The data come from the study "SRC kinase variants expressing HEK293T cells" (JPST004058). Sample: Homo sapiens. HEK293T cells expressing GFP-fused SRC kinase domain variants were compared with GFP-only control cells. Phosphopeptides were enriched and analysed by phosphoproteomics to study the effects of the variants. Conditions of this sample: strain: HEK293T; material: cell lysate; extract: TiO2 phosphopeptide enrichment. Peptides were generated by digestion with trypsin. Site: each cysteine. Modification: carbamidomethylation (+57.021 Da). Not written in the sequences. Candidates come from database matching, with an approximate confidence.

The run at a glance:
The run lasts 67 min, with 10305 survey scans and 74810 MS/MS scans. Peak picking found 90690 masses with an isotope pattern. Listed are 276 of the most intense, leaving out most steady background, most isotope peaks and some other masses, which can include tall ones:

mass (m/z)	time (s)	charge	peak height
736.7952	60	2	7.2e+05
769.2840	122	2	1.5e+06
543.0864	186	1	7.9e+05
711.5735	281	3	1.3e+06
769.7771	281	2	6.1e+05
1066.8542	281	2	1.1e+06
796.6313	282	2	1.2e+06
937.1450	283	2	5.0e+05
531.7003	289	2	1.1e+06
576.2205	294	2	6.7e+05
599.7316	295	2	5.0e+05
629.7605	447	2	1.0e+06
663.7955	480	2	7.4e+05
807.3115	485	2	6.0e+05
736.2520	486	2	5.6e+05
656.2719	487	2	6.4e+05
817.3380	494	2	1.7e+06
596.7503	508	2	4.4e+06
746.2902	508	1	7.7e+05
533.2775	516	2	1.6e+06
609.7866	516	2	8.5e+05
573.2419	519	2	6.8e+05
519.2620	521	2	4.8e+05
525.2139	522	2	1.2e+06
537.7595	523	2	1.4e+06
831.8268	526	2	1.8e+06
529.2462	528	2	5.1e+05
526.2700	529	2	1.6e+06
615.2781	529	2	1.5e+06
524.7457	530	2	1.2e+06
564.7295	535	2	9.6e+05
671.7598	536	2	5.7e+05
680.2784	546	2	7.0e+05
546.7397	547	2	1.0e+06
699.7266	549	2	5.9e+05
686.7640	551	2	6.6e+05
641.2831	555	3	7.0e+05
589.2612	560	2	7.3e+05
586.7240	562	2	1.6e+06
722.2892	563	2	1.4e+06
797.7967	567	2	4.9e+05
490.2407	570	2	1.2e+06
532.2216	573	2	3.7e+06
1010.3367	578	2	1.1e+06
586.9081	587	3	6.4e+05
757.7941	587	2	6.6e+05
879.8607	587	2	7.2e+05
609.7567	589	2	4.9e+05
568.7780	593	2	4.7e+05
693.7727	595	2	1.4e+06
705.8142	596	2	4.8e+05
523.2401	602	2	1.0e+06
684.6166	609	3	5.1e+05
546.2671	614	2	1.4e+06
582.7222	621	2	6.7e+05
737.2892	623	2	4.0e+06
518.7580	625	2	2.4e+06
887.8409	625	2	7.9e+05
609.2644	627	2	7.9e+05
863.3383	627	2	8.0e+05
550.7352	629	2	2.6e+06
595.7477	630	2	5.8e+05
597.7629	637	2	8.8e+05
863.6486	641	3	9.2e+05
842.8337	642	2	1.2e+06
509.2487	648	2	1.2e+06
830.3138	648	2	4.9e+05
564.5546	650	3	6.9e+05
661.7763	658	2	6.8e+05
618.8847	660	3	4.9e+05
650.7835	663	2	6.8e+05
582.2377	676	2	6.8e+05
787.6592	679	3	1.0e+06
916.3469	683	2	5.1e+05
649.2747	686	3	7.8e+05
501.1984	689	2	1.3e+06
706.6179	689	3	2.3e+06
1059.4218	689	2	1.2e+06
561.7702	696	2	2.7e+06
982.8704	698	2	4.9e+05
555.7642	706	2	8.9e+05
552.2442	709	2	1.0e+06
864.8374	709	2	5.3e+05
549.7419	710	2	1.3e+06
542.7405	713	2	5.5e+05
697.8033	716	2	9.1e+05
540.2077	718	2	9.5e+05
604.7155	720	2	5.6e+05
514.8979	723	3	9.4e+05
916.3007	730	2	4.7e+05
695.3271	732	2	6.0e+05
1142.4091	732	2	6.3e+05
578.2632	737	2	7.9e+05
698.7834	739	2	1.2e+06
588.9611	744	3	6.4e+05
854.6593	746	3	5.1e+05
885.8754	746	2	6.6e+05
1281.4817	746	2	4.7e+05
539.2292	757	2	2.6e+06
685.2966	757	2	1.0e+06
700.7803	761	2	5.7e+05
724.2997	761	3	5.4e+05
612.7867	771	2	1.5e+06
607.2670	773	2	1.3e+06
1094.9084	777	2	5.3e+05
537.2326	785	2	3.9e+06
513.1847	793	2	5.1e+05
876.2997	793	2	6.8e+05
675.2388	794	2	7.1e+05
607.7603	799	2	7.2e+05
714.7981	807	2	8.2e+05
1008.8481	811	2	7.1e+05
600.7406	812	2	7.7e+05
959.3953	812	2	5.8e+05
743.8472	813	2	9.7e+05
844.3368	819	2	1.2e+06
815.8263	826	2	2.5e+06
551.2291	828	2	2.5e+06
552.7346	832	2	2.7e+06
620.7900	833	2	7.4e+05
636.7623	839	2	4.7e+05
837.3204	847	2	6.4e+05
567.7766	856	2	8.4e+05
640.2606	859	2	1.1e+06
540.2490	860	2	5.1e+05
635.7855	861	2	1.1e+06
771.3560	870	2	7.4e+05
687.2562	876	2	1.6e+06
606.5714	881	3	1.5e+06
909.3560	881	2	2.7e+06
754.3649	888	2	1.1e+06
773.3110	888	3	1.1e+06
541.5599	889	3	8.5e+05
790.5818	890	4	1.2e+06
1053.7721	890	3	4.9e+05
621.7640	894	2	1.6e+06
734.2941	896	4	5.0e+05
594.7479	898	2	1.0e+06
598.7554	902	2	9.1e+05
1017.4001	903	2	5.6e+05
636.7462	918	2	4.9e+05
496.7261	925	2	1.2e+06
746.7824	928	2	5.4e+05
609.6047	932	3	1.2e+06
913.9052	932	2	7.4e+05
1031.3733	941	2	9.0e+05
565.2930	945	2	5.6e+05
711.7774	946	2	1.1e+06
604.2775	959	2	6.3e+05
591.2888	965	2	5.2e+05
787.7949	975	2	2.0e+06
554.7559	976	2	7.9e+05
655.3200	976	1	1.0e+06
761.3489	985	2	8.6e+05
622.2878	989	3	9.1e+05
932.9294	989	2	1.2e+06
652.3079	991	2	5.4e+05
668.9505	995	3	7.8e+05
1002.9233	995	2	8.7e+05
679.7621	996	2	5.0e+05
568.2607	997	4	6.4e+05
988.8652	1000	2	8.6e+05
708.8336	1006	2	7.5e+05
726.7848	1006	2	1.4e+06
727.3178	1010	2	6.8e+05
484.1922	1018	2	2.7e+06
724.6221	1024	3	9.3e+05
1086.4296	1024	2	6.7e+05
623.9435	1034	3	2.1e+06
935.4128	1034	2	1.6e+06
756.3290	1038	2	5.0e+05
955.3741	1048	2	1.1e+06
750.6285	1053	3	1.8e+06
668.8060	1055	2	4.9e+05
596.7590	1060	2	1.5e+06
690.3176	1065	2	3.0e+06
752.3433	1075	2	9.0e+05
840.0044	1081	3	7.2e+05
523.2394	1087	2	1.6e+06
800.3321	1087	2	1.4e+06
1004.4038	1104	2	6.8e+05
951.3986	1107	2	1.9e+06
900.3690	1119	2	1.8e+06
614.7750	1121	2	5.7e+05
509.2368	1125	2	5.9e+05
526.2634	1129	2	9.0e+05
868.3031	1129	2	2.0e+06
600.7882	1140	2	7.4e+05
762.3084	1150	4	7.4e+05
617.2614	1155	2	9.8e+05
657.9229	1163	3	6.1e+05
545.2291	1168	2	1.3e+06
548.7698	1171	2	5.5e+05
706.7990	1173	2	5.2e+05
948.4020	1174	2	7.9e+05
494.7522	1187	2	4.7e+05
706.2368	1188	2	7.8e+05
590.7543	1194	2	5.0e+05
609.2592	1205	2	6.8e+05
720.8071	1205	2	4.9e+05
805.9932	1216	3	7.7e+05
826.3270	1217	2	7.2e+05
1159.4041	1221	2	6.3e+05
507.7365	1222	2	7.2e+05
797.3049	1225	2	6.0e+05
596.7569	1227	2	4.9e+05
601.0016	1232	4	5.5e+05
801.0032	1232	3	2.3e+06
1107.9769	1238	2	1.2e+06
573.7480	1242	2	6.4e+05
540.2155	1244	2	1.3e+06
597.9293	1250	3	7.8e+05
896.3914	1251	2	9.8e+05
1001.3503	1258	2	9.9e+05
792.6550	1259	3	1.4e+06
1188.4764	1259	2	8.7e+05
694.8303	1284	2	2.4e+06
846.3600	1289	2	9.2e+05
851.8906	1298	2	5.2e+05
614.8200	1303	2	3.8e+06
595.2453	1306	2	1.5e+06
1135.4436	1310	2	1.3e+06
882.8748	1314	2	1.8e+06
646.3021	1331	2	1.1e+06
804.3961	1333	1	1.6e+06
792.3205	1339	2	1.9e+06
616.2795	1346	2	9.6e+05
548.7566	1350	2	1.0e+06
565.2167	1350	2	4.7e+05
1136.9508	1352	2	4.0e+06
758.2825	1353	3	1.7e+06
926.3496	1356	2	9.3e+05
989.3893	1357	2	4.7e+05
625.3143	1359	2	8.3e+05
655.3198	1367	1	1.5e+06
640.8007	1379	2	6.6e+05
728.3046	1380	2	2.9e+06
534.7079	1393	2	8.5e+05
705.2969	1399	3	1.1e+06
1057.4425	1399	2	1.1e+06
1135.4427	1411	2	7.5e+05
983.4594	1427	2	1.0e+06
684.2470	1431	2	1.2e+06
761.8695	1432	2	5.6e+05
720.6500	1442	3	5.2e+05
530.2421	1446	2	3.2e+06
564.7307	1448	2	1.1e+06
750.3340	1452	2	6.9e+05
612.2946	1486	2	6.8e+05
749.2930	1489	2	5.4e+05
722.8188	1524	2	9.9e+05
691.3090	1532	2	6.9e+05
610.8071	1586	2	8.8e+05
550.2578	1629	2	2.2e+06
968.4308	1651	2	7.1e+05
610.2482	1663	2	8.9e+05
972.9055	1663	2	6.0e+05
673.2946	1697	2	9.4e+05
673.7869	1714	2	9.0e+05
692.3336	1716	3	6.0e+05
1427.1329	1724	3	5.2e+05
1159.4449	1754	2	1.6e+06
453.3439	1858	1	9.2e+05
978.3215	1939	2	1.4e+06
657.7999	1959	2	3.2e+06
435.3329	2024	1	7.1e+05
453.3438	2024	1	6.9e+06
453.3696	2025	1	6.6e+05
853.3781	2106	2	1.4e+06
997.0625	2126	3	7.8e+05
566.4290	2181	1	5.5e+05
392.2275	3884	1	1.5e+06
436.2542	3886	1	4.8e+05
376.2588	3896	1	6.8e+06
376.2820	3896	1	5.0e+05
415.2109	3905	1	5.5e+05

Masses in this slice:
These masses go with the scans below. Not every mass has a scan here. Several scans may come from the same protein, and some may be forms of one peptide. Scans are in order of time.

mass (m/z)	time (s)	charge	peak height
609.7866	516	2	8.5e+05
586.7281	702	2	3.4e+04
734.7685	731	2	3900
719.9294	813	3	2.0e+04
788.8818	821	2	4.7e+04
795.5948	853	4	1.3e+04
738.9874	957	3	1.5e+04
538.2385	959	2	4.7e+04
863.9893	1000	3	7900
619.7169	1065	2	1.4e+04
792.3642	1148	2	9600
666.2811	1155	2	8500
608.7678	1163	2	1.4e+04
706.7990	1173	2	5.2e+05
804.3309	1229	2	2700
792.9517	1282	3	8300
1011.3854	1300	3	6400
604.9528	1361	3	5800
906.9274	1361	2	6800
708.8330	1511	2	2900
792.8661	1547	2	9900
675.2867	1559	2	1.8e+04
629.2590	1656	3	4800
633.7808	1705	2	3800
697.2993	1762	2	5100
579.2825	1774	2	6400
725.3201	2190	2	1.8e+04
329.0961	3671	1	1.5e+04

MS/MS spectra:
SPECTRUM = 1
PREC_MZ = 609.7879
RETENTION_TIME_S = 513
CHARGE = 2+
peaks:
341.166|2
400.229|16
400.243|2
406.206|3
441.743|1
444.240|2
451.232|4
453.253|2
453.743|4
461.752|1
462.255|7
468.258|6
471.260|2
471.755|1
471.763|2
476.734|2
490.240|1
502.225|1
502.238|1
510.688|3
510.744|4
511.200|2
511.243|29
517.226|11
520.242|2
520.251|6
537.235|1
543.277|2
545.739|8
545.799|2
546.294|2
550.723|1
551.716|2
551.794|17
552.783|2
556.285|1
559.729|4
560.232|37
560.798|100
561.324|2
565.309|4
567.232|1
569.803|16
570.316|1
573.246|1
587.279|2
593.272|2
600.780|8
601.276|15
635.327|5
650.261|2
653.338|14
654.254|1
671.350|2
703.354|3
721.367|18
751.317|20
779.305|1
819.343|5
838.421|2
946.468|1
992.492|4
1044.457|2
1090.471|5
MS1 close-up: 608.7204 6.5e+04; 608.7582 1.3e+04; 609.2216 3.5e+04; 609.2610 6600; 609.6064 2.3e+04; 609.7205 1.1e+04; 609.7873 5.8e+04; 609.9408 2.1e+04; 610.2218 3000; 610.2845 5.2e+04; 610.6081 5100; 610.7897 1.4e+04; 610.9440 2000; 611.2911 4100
Identified fragments: y3 = 400.23 | b5-NH3 = 451.23 | b5 = 468.26 | y9²⁺ = 517.23 | y10²⁺ = 545.74 | y5-H3PO4 = 556.29 | precursor-H3PO4²⁺ = 560.80 | b6 = 565.31 | y4 = 567.23 | precursor-H2O²⁺ = 600.78 | precursor-NH3²⁺ = 601.28 | b7-NH3 = 635.33 | y6-H3PO4 = 653.34 | y5 = 654.25 | b8-H3PO4 = 721.37 | y6 = 751.32 | b8 = 819.34 | y8-H3PO4 = 838.42 | b10-H3PO4 = 946.47 | y10-H3PO4 = 992.49 | b10 = 1044.46 | y10 = 1090.47
Possible sequences:
  KGPGQPSS(ph)PQR (98%)

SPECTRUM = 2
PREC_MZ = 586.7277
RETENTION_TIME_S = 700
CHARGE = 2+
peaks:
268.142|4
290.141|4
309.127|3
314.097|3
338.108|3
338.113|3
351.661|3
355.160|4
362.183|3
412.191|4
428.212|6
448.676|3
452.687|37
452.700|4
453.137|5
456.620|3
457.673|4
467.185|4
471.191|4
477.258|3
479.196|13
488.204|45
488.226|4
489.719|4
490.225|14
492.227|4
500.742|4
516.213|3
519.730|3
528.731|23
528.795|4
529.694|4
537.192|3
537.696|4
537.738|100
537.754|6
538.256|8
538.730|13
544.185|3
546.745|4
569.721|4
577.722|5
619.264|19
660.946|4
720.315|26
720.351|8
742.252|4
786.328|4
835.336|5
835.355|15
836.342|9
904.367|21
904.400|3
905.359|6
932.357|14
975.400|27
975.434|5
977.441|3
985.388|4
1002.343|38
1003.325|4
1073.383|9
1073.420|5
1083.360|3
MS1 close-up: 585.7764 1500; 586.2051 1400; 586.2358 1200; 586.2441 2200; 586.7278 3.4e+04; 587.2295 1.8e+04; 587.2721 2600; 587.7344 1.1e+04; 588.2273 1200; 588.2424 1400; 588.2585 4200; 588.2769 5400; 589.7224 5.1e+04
Identified fragments: y2 = 290.14 | b3 = 338.11 | y6-H2O²⁺ = 351.66 | b4-H3PO4 = 355.16 | y8-H3PO4²⁺ = 452.69 | b4 = 453.14 | y9-H3PO4²⁺ = 488.20 | y4 = 490.23 | y9²⁺ = 537.19 | y9²⁺ iso1 = 537.70 | precursor-H3PO4²⁺ = 537.74 | precursor-H2O²⁺ = 577.72 | y5 = 619.26 | y6 = 720.32 | y7 = 835.34 | y8-H3PO4 = 904.37 | y9-H3PO4 = 975.40 | y8 = 1002.34 | y9 = 1073.38
Possible sequences:
  VAS(ph)DTEEADR (99%)

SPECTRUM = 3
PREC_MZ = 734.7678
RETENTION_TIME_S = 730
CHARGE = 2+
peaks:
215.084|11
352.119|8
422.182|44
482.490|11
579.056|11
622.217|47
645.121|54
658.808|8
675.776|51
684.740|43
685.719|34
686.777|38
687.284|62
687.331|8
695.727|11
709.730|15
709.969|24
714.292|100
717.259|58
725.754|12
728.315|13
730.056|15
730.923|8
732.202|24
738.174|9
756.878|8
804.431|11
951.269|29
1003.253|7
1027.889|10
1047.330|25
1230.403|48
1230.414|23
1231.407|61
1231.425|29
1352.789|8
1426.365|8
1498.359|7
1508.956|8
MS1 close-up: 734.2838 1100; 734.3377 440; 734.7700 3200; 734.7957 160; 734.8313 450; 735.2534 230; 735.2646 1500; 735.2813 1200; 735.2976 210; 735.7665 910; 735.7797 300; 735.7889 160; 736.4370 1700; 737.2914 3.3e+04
Identified fragments: y3 = 422.18 | y5 = 714.29 | precursor-H2O²⁺ = 725.75 | b8 = 1047.33 | y9 = 1230.41 | y9 iso1 = 1231.43
Possible sequences:
  THGSEY(ph)YECSR (80%)
  THGS(ph)EYYECSR (10%)

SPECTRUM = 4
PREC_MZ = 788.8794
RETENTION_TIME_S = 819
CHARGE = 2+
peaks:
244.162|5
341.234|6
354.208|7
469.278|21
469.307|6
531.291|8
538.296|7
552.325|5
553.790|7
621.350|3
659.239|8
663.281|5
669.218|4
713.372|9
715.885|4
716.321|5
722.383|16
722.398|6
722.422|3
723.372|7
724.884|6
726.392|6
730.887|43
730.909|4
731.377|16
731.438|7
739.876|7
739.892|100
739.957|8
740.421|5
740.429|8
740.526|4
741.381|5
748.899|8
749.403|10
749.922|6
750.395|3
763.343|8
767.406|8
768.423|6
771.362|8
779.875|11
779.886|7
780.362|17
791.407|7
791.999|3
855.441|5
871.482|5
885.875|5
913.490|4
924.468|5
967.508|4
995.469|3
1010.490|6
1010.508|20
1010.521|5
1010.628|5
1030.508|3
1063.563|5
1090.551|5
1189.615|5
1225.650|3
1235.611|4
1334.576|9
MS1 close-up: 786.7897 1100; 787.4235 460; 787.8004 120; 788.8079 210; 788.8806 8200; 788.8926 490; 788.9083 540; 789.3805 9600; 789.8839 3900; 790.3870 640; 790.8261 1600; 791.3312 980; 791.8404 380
Identified fragments: y2 = 244.16 | b3 = 341.23 | y4 = 469.28 | y5-H3PO4 = 538.30 | b5 = 552.33 | precursor-H3PO4²⁺ = 739.89 | b7-H2O = 749.40 | b7-NH3 = 750.40 | b7 = 767.41 | precursor-H2O²⁺ = 779.88 | precursor-NH3²⁺ = 780.36 | b9-NH3 = 924.47 | b10-H3PO4 = 1010.51 | b12-H3PO4 = 1235.61
Possible sequences:
  RALPNNTSSS(ph)PQPK (65%)
  RALPNNTSS(ph)SPQPK (15%)
  RALPNNTS(ph)SSPQPK (10%)

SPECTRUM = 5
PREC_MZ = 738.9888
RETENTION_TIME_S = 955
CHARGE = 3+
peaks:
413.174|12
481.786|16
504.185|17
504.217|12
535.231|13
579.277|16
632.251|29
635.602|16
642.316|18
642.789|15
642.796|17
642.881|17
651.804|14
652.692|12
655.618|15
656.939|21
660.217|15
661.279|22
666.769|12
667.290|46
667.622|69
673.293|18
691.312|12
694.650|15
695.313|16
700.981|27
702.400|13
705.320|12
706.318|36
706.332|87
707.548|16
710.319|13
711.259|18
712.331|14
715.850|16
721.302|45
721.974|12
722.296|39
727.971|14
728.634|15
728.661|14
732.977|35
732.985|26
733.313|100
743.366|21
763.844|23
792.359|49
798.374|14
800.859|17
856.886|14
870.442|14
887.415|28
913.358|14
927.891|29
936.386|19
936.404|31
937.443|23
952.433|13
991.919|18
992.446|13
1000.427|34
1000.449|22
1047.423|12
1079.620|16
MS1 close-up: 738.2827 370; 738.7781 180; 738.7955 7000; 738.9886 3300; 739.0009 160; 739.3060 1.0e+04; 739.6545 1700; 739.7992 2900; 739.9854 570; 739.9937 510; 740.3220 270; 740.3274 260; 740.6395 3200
Identified fragments: b4 = 504.19 | y9²⁺ = 535.23 | b5 = 632.25 | y11²⁺ = 642.32 | b11-H2O²⁺ = 642.79 | b11²⁺ = 651.80 | y17³⁺ = 667.29 | y17³⁺ iso1 = 667.62 | b12-H2O²⁺ = 691.31 | precursor-H3PO4³⁺ = 706.33 | y6-H2O = 711.26 | precursor-H2O³⁺ = 732.99 | precursor-NH3³⁺ = 733.31 | y14-H3PO4²⁺ = 743.37 | y13²⁺ = 763.84 | y14²⁺ = 792.36 | y16-H3PO4²⁺ = 887.42 | y8 = 913.36 | y16-NH3²⁺ = 927.89 | y16²⁺ = 936.40 | y17-NH3²⁺ = 991.92 | y17²⁺ = 1000.43
Possible sequences:
  SQQCQGNELTRPSAS(ph)SQEK (45%)
  SQQCQGNELTRPSASS(ph)QEK (30%)
  SQQCQGNELTRPS(ph)ASSQEK (15%)

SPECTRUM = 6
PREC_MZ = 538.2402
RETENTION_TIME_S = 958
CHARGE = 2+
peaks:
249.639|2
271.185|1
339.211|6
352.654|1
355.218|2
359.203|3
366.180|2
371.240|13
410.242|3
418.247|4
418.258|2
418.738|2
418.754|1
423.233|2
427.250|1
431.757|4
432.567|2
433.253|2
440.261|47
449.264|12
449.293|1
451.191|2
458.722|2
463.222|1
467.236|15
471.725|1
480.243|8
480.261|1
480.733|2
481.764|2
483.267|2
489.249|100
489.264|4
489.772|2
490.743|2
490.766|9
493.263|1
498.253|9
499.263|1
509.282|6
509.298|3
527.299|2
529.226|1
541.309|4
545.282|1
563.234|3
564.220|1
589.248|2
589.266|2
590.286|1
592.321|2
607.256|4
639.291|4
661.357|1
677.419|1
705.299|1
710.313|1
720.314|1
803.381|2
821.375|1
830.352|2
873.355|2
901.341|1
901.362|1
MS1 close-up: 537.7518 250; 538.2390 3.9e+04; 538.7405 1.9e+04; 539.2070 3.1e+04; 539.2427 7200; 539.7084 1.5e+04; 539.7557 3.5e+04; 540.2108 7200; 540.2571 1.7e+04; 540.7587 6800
Identified fragments: b3-H3PO4 = 339.21 | b6-H3PO4²⁺ = 352.65 | y3 = 371.24 | b4-H3PO4 = 440.26 | b7²⁺ = 451.19 | precursor-H3PO4²⁺ = 489.25 | precursor-H2O²⁺ = 529.23 | y5-H3PO4 = 541.31 | b5-H3PO4 = 607.26 | y5 = 639.29 | b7-H3PO4 = 803.38 | b7 = 901.36
Possible sequences:
  RLS(ph)TS(ph)PVR (90%)

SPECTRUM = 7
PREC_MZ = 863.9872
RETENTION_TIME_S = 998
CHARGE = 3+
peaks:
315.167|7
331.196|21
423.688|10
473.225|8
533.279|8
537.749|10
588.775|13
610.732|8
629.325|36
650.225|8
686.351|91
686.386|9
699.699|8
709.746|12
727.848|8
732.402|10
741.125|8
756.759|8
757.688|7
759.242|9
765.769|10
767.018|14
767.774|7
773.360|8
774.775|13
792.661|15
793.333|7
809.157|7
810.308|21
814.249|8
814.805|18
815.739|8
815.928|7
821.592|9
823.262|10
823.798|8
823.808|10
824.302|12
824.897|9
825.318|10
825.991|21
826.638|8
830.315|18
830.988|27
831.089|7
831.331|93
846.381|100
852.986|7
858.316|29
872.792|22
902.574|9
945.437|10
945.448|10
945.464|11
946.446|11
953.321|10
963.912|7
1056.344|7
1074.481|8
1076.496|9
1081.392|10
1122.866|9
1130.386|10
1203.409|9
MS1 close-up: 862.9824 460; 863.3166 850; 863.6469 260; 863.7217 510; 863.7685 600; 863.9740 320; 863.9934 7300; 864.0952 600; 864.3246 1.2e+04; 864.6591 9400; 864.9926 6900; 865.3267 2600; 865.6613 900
Identified fragments: y6²⁺ = 315.17 | y3 = 331.20 | y8²⁺ = 423.69 | y9²⁺ = 473.23 | y10²⁺ = 537.75 | y6 = 629.33 | y7 = 686.35 | b12-NH3²⁺ = 699.70 | b13-H3PO4²⁺ = 709.75 | b14-H2O²⁺ = 814.25 | b14²⁺ = 823.26 | b15-H3PO4²⁺ = 823.80 | b15-H3PO4²⁺ iso1 = 824.30 | precursor-H3PO4³⁺ = 831.33 | y8 = 846.38 | precursor-NH3³⁺ = 858.32 | b15²⁺ = 872.79 | y9 = 945.45 | y9 iso1 = 946.45 | y10 = 1074.48 | b20-H3PO4²⁺ = 1081.39 | b20²⁺ = 1130.39
Possible sequences:
  HT(ph)PNTS(ph)DNEGSDTEVCGPNSPSK (25%)
  HT(ph)PNTSDNEGS(ph)DTEVCGPNSPSK (15%)
  HTPNTS(ph)DNEGS(ph)DTEVCGPNSPSK (15%)
  HT(ph)PNT(ph)SDNEGSDTEVCGPNSPSK (10%)

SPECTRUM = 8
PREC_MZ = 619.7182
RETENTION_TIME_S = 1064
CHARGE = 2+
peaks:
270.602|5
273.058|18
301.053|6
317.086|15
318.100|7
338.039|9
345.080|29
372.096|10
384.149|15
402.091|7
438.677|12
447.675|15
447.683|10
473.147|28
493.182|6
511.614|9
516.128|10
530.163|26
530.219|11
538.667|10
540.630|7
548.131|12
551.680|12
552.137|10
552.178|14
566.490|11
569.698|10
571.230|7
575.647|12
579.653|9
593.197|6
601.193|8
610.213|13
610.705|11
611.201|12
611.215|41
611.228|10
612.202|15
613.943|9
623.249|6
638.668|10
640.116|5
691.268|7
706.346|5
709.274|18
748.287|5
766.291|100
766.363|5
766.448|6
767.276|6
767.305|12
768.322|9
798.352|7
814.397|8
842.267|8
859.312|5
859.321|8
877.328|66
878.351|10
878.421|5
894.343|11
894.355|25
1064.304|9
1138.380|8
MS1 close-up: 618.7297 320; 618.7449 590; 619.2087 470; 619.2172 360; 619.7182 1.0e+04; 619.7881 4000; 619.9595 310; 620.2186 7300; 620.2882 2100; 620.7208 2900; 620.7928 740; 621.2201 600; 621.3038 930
Identified fragments: a2 = 317.09 | b2 = 345.08 | int. Y(ph)Q = 372.10 | y7-H2O²⁺ = 438.68 | y7²⁺ = 447.68 | b3 = 473.15 | b4 = 530.16 | precursor-H2O²⁺ = 610.71 | precursor-NH3²⁺ = 611.20 | y5-H2O = 691.27 | y5 = 709.27 | y6-H2O = 748.29 | y6 = 766.29 | y7-NH3 = 877.33 | y7 = 894.36 | b8 = 1064.30
Possible sequences:
  TY(ph)QGSY(ph)GFR (90%)

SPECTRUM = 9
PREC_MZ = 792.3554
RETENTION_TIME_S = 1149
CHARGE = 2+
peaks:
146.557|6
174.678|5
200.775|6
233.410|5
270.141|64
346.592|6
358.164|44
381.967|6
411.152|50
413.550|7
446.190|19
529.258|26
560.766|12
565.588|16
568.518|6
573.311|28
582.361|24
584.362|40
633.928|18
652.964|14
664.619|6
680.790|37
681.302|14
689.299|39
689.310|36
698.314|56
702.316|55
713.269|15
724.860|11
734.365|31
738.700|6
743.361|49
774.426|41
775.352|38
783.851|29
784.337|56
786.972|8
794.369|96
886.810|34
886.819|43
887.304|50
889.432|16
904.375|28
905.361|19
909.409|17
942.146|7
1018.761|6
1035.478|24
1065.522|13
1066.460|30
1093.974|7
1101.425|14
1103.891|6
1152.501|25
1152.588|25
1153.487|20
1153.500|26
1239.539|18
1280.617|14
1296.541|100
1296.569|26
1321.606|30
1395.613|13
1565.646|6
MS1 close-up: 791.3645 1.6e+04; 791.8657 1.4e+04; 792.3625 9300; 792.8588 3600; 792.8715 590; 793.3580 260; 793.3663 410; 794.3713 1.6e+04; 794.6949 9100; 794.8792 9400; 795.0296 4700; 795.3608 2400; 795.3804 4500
Identified fragments: b3-H2O = 270.14 | y5 = 582.36 | y13-H2O²⁺ = 689.31 | y13²⁺ = 698.31 | precursor-H3PO4²⁺ = 743.36 | precursor-NH3²⁺ = 783.85 | b10-H3PO4 = 904.38 | y10 = 1152.50 | y10 iso1 = 1153.50 | y11 = 1239.54 | y12 = 1296.54 | y13 = 1395.61
Possible sequences:
  STVGSSDNSS(ph)PQPLK (50%)
  STVGSSDNS(ph)SPQPLK (25%)
  STVGSS(ph)DNSSPQPLK (10%)

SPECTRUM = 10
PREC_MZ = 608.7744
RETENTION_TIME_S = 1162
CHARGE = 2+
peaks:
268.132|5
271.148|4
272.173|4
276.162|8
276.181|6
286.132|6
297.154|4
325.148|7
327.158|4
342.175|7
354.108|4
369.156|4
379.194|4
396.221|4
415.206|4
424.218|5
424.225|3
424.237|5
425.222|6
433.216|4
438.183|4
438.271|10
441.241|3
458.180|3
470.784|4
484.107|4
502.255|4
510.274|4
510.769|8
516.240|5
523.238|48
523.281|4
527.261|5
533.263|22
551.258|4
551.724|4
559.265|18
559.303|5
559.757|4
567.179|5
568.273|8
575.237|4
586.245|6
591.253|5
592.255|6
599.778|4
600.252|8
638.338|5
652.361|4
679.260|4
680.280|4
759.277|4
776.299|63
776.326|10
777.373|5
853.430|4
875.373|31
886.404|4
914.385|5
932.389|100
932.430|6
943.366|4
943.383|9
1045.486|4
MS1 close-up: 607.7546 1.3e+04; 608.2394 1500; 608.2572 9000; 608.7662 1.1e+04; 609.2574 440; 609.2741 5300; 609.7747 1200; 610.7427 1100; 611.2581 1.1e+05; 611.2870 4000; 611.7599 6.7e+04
Identified fragments: b3-NH3 = 268.13 | y2 = 276.16 | b4-NH3 = 325.15 | b4 = 342.18 | b5-NH3 = 424.22 | y6²⁺ = 438.18 | b5 = 441.24 | y7-NH3²⁺ = 458.18 | y4-NH3 = 516.24 | y8²⁺ = 523.24 | y4 = 533.26 | precursor-H2O²⁺ = 599.78 | precursor-NH3²⁺ = 600.25 | y5-NH3 = 759.28 | y5 = 776.30 | y6 = 875.37 | y7-H2O = 914.39 | y7 = 932.39 | y8 = 1045.49
Possible sequences:
  GNLGVY(ph)QETR (99%)

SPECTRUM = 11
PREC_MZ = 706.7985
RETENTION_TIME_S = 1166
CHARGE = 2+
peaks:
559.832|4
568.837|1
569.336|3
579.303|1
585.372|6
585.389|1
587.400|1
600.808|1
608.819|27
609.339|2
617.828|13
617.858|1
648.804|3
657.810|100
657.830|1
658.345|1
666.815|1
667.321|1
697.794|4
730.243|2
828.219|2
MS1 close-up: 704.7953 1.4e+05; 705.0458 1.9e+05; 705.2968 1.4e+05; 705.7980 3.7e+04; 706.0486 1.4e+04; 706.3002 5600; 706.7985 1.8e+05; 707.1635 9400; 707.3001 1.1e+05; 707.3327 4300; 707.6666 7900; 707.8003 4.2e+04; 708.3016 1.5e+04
Identified fragments: precursor-H3PO4²⁺ = 657.81 | b6 = 667.32 | precursor-H2O²⁺ = 697.79
Possible sequences:
  QSGTRHTES(ph)SSR (15%)
  QSGTRHTESS(ph)SR (15%)
  QSGTRHTESSS(ph)R (15%)
  QSGTRHT(ph)ESSSR (5%)

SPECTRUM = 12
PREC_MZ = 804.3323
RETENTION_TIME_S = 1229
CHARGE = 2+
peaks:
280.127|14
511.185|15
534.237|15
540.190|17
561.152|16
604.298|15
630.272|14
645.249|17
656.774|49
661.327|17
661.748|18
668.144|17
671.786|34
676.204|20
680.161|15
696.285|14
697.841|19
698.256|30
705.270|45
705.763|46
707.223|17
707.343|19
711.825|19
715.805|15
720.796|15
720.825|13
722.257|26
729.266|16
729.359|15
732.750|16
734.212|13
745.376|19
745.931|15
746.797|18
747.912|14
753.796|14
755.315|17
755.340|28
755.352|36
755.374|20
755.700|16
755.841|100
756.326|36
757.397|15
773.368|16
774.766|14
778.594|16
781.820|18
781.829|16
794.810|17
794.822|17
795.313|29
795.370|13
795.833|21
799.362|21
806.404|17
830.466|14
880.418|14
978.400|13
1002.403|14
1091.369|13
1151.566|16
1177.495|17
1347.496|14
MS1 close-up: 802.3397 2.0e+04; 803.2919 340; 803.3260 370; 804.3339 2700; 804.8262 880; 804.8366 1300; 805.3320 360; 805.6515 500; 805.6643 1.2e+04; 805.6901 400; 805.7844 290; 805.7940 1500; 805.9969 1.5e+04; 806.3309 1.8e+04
Identified fragments: b6 = 630.27 | y11²⁺ = 661.75 | y12²⁺ = 705.27 | precursor-H3PO4²⁺ = 755.34 | b8-H2O = 756.33 | precursor-H2O²⁺ = 795.31 | precursor-NH3²⁺ = 795.83 | y8-H3PO4 = 880.42 | y8 = 978.40
Possible sequences:
  VVSNDDGSIS(ph)YESR (35%)
  VVSNDDGSISYES(ph)R (15%)
  VVSNDDGS(ph)ISYESR (5%)

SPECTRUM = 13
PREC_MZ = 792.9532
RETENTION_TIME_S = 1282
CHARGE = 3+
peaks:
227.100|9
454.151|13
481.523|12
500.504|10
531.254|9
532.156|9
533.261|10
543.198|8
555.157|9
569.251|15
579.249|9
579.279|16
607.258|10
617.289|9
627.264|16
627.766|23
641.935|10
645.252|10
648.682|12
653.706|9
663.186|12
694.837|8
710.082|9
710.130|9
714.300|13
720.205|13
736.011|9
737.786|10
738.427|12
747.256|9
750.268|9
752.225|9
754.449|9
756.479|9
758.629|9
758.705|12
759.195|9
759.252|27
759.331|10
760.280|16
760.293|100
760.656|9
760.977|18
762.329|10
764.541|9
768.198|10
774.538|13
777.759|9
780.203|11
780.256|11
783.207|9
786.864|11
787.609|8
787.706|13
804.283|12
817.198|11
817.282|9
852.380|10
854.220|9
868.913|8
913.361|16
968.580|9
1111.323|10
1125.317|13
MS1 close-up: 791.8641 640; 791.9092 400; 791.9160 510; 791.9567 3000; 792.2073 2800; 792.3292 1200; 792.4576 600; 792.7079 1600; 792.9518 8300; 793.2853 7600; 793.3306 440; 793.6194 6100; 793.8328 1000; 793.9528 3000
Identified fragments: b4-H3PO4 = 454.15 | y10²⁺ = 627.26 | y10²⁺ iso1 = 627.77 | precursor-H3PO4³⁺ = 760.29 | y16²⁺ = 913.36
Possible sequences:
  HSCS(ph)PMGDGDPEAMEES(ph)PRK (45%)
  HS(ph)CSPMGDGDPEAMEES(ph)PRK (15%)

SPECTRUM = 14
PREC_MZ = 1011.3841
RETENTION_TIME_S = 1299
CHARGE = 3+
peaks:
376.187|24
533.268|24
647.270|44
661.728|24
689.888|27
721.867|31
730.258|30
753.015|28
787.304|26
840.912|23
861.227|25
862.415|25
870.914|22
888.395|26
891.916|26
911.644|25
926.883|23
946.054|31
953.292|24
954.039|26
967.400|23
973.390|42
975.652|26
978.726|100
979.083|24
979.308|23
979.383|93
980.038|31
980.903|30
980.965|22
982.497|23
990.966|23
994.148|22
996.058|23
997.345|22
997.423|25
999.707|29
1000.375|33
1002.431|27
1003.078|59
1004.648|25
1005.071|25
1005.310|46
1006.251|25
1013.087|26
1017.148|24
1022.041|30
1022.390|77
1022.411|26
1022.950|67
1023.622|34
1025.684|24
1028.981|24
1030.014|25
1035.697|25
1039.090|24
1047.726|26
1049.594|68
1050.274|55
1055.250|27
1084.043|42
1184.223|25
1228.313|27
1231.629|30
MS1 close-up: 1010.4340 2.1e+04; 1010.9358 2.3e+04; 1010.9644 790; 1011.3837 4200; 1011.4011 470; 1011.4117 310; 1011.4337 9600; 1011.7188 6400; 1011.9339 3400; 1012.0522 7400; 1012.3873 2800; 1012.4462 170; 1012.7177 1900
Identified fragments: y5 = 647.27 | precursor-H3PO4³⁺ = 978.73 | y8-H3PO4 = 997.35
Possible sequences:
  SSLSNNECGSLDKTSPEMS(ph)NS(ph)NNDER (15%)
  SSLSNNECGSLDKTS(ph)PEMS(ph)NSNNDER (10%)
  S(ph)SLSNNECGSLDKTSPEMS(ph)NSNNDER (5%)
  SSLS(ph)NNECGSLDKTSPEMS(ph)NSNNDER (5%)

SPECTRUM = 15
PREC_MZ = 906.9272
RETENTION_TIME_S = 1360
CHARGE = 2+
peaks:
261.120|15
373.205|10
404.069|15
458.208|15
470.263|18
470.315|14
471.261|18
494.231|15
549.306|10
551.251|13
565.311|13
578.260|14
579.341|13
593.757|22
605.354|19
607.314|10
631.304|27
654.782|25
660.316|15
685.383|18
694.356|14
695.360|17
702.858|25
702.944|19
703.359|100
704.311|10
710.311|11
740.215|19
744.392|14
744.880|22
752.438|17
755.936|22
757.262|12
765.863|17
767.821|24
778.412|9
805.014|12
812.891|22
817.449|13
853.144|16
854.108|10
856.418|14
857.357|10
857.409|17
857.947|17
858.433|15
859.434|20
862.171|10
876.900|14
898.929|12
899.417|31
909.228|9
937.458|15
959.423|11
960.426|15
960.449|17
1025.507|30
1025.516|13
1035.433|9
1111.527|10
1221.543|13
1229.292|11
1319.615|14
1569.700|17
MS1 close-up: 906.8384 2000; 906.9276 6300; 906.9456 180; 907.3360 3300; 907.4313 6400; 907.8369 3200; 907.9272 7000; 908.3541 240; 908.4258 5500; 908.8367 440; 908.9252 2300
Identified fragments: y3 = 373.21 | y4 = 470.26 | b5 = 494.23 | y12²⁺ = 660.32 | b8 = 778.41 | y15²⁺ = 812.89 | y16²⁺ = 856.42 | precursor-H3PO4²⁺ = 857.95 | y9-H3PO4 = 937.46 | b9 = 959.42 | y9 = 1035.43 | y12 = 1319.62 | b15 = 1569.70
Possible sequences:
  TSSAFVGKT(ph)PEASPEPK (95%)

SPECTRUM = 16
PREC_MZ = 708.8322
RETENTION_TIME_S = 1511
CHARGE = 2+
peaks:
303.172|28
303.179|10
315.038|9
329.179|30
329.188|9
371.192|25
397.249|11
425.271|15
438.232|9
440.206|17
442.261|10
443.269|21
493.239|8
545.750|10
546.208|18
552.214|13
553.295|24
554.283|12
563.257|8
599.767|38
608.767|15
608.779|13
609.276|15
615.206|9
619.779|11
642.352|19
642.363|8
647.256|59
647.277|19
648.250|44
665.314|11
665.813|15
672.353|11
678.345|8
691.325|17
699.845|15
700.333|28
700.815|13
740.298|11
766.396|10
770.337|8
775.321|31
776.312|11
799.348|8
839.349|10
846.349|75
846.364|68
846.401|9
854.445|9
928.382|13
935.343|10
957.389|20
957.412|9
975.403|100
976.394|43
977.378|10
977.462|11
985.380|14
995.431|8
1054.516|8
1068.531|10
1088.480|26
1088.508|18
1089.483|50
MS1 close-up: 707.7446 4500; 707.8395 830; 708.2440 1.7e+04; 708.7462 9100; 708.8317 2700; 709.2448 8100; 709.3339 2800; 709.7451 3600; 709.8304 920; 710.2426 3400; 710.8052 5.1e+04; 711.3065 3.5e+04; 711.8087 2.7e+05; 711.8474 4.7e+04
Identified fragments: y2 = 303.18 | b3 = 329.18 | int. QLE = 371.19 | b4 = 442.26 | y3 = 546.21 | b5-H2O = 553.30 | b5-NH3 = 554.28 | y9-H2O²⁺ = 599.77 | y9²⁺ = 608.77 | b6 = 642.35 | y4 = 647.26 | y10²⁺ = 665.31 | y10²⁺ iso1 = 665.81 | y5 = 775.32 | y6 = 846.35 | y7-H2O = 957.39 | y7 = 975.40 | y8 = 1088.48
Possible sequences:
  SLQLEAQTY(ph)QR (99%)

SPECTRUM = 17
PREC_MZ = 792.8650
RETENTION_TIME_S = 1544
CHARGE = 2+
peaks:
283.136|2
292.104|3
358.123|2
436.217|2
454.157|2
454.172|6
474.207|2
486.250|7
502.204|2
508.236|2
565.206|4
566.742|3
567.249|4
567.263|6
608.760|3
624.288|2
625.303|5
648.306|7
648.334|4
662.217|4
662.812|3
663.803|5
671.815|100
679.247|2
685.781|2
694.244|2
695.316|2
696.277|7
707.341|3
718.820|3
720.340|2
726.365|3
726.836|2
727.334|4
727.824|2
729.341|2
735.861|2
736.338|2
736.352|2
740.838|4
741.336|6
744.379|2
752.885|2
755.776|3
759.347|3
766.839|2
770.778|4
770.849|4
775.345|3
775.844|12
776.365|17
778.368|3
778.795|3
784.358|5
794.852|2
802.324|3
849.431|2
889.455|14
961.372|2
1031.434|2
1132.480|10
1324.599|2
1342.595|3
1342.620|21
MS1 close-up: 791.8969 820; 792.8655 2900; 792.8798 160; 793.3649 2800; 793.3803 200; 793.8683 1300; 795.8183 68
Identified fragments: b4-NH3 = 436.22 | int. PIY(ph) = 454.17 | int. YSNH = 502.20 | y8²⁺ = 566.74 | y5 = 648.31 | y10-H2O²⁺ = 662.81 | y10²⁺ = 671.82 | b5-NH3 = 679.25 | int. PIY(ph)IQ = 695.32 | b5 = 696.28 | y11-H2O²⁺ = 726.84 | y11-NH3²⁺ = 727.33 | y6-NH3 = 759.35 | y6 = 776.37 | precursor-NH3²⁺ = 784.36 | y7 = 889.46 | y8 = 1132.48 | y10-H2O = 1324.60 | y10 = 1342.62
Possible sequences:
  NQPIY(ph)IQYSNHK (90%)

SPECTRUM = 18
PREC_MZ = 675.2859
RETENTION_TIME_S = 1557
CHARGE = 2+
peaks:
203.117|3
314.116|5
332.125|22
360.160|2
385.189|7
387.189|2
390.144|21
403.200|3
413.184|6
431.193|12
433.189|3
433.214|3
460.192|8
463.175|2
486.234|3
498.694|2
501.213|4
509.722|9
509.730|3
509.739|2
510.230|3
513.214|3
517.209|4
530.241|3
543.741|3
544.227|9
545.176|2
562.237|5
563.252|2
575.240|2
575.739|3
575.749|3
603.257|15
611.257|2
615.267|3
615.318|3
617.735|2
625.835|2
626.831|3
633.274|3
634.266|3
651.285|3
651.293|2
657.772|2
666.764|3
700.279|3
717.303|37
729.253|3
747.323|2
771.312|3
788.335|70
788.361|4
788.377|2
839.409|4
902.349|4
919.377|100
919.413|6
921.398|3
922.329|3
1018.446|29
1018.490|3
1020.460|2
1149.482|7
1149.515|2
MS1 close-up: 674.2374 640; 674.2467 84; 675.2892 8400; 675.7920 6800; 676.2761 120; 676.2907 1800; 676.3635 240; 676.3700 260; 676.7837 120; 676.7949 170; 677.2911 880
Identified fragments: b3-H2O = 314.12 | b3 = 332.13 | y2 = 390.14 | a4 = 403.20 | b4-H2O = 413.18 | b4 = 431.19 | y7²⁺ = 460.19 | y8-NH3²⁺ = 501.21 | y8²⁺ = 509.72 | b5-H2O = 544.23 | b5 = 562.24 | y9²⁺ = 575.24 | y9²⁺ iso1 = 575.74 | y4 = 603.26 | b6-H2O = 615.27 | b6 = 633.27 | precursor-NH3²⁺ = 666.76 | y5-NH3 = 700.28 | y5 = 717.30 | b7 = 747.32 | y6-NH3 = 771.31 | y6 = 788.34 | y7-NH3 = 902.35 | y7 = 919.38 | y8 = 1018.45 | y9 = 1149.48
Possible sequences:
  EAMVMANNVY(ph)K (99%)

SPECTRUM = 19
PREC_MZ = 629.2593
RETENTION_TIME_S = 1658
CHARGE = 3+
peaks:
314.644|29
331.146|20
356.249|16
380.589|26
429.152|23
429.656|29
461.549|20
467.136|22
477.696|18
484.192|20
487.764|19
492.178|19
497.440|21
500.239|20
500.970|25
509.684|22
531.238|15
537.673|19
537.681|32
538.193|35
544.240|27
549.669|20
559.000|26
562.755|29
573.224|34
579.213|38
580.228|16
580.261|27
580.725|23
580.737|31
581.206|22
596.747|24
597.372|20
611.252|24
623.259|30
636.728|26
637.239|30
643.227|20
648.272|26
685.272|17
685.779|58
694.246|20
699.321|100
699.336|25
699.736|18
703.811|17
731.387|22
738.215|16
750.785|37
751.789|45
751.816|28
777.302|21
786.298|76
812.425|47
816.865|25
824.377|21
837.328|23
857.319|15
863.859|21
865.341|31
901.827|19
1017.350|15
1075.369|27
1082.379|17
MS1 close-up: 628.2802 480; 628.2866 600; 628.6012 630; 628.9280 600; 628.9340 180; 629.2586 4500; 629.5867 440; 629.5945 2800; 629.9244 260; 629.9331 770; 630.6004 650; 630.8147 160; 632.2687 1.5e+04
Identified fragments: y4²⁺ = 314.64 | b6²⁺ = 429.15 | y3 = 531.24 | b8²⁺ = 537.68 | y4-NH3 = 611.25 | precursor-H2O³⁺ = 623.26 | y10²⁺ = 685.27 | y5 = 699.32 | b6 = 857.32 | b7 = 1017.35
Possible sequences:
  HHNQPY(ph)CGIAPY(ph)IR (99%)

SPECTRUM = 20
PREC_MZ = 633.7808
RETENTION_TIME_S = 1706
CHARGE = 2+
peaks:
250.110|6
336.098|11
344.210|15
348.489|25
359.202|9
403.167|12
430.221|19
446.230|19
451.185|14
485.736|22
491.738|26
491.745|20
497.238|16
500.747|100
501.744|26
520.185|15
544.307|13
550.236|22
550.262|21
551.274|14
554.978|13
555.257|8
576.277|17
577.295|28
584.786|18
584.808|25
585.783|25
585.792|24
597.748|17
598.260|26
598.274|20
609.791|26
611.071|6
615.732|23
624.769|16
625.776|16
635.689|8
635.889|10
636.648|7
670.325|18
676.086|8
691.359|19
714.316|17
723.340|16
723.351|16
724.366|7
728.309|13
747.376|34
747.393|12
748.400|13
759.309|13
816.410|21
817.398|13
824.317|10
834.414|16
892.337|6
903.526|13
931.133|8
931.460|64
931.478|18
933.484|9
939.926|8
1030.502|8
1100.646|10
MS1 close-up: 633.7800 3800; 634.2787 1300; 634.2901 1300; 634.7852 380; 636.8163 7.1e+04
Identified fragments: b3 = 336.10 | y3 = 359.20 | y4 = 446.23 | y10-H3PO4²⁺ = 500.75 | b5 = 520.19 | precursor-H3PO4²⁺ = 584.79 | y11²⁺ = 598.26 | precursor-H2O²⁺ = 624.77 | b8-H3PO4 = 723.35 | y7 = 747.38 | y8-H2O = 816.41 | y8-NH3 = 817.40 | y8 = 834.41 | y9 = 931.46
Possible sequences:
  APS(ph)PSGLMSPSR (99%)

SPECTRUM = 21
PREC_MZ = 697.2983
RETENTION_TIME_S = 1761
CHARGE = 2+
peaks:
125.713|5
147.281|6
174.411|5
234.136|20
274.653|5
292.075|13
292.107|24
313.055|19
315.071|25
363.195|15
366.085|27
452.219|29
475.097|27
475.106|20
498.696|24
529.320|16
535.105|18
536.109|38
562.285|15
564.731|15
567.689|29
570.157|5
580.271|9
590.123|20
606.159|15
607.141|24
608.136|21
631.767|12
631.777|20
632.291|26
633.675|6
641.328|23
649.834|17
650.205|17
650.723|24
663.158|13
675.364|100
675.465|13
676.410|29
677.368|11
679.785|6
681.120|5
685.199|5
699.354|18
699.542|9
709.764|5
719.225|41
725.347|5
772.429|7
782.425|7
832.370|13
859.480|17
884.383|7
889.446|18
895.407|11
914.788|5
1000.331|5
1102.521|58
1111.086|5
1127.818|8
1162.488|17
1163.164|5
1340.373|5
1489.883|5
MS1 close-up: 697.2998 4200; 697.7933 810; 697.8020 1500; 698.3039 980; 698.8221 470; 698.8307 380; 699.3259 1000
Identified fragments: b2 = 292.08 | int. CY(ph)A = 475.11 | b3 = 535.11 | y5 = 562.29 | y10²⁺ = 631.78 | y6 = 675.36 | b5 = 719.23 | y8 = 859.48 | y9 = 1102.52
Possible sequences:
  MCY(ph)AIIQAESK (99%)

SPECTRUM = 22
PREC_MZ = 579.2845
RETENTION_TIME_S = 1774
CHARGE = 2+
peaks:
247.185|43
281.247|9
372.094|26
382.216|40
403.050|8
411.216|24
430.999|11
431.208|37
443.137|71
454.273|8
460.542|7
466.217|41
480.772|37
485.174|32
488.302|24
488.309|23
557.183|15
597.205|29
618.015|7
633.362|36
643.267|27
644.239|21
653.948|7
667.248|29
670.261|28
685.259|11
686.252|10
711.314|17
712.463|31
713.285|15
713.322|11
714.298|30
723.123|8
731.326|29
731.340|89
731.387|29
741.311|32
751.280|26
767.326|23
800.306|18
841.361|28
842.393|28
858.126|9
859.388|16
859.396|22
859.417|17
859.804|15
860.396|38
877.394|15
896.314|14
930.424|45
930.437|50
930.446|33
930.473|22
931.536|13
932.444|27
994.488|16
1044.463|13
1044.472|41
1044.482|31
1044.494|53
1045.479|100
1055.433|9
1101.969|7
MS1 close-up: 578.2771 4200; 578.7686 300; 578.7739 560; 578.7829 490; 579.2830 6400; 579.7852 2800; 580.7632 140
Identified fragments: y4 = 488.31 | b5 = 670.26 | y5-H2O = 713.32 | y5 = 731.34 | y6 = 859.40 | y7 = 930.44 | y8 = 1044.47
Possible sequences:
  INAQY(ph)LEVK (99%)

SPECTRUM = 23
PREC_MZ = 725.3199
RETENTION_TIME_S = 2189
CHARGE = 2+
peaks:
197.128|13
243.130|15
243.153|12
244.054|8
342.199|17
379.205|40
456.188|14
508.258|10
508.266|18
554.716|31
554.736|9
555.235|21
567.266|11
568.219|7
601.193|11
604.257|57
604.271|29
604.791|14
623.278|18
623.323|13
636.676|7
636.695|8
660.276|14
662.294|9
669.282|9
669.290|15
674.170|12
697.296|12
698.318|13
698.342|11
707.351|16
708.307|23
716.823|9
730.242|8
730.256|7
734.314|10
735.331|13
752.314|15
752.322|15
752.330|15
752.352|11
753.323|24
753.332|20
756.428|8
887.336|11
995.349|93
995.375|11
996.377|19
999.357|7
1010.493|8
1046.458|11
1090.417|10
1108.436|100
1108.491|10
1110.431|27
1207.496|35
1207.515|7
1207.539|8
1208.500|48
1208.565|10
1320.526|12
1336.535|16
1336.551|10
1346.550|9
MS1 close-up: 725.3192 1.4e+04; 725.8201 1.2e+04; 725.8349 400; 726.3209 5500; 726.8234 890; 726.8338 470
Identified fragments: b2 = 243.13 | b3 = 342.20 | y3 = 379.21 | int. VLY(ph) = 456.19 | y4 = 508.26 | y8²⁺ = 554.72 | int. LY(ph)ED = 601.19 | y9²⁺ = 604.26 | y5 = 623.28 | y10-NH3²⁺ = 660.28 | b5 = 698.32 | y6-H2O = 734.31 | y6 = 752.32 | y7 = 995.35 | y8-H2O = 1090.42 | y8 = 1108.44 | b9-H2O = 1110.43 | y9 = 1207.50 | y9 iso1 = 1208.50 | y10 = 1336.55
Possible sequences:
  IEVLY(ph)EDEGFR (99%)

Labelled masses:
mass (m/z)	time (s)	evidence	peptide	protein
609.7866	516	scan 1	KGPGQPSS(ph)PQR	CD2BP2
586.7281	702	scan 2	VAS(ph)DTEEADR	RERE
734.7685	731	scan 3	THGSEY(ph)YECSR (site uncertain)	ARIH2
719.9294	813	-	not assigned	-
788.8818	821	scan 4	RALPNNTSSS(ph)PQPK (site uncertain)	TP53
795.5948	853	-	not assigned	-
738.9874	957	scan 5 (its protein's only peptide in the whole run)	SQQCQGNELTRPSAS(ph)SQEK (site uncertain)	TTF2 (rests on one peptide)
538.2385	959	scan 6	RLS(ph)TS(ph)PVR	EPB41L3
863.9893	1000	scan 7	HT(ph)PNTS(ph)DNEGSDTEVCGPNSPSK (only a guess)	PDZD8, if the peptide is right
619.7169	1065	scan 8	TY(ph)QGSY(ph)GFR	TP53
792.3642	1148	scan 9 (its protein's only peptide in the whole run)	STVGSSDNSS(ph)PQPLK (site uncertain)	DCDC2 (rests on one peptide)
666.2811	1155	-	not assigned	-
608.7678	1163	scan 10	GNLGVY(ph)QETR	CD2BP2
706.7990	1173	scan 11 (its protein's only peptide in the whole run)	QSGTRHTES(ph)SSR (only a guess)	FLG, if the peptide is right (rests on one peptide)
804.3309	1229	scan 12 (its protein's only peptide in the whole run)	VVSNDDGSIS(ph)YESR (only a guess)	SBNO1, if the peptide is right (rests on one peptide)
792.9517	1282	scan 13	HSCS(ph)PMGDGDPEAMEES(ph)PRK (only a guess)	USP36, if the peptide is right
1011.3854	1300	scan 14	SSLSNNECGSLDKTSPEMS(ph)NS(ph)NNDER (only a guess)	RIF1, if the peptide is right
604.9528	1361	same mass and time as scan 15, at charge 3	TSSAFVGKT(ph)PEASPEPK	PSMD1
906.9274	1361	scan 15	TSSAFVGKT(ph)PEASPEPK	PSMD1
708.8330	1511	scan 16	SLQLEAQTY(ph)QR	ARIH2
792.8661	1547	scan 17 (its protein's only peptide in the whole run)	NQPIY(ph)IQYSNHK	PTBP2 (rests on one peptide)
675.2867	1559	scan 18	EAMVMANNVY(ph)K	ANAPC7
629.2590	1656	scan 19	HHNQPY(ph)CGIAPY(ph)IR	SNRNP70
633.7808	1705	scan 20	APS(ph)PSGLMSPSR	CAMSAP3
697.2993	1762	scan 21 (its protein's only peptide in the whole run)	MCY(ph)AIIQAESK	MIF4GD (rests on one peptide)
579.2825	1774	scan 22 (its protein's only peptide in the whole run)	INAQY(ph)LEVK	HAUS4 (rests on one peptide)
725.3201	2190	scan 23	IEVLY(ph)EDEGFR	PSMD1
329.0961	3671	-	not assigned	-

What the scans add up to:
- Scans 1 and 10: 2 peptides of CD2 antigen cytoplasmic tail-binding protein 2 (CD2BP2, O95400). These scans cover residues 188-198 and 213-222 of its 341 residues.
- Scans 3 and 16: 2 peptides of E3 ubiquitin-protein ligase ARIH2 (ARIH2, O95376). These scans cover residues 332-342 and 378-388 of its 493 residues.
- Scans 4 and 8: 2 peptides of Cellular tumor antigen p53 (TP53, P04637). These scans cover residues 102-110 and 306-319 of its 393 residues.
- Scans 15 and 23: 2 peptides of 26S proteasome non-ATPase regulatory subunit 1 (PSMD1, Q99460). These scans cover residues 45-55 and 303-319 of its 953 residues.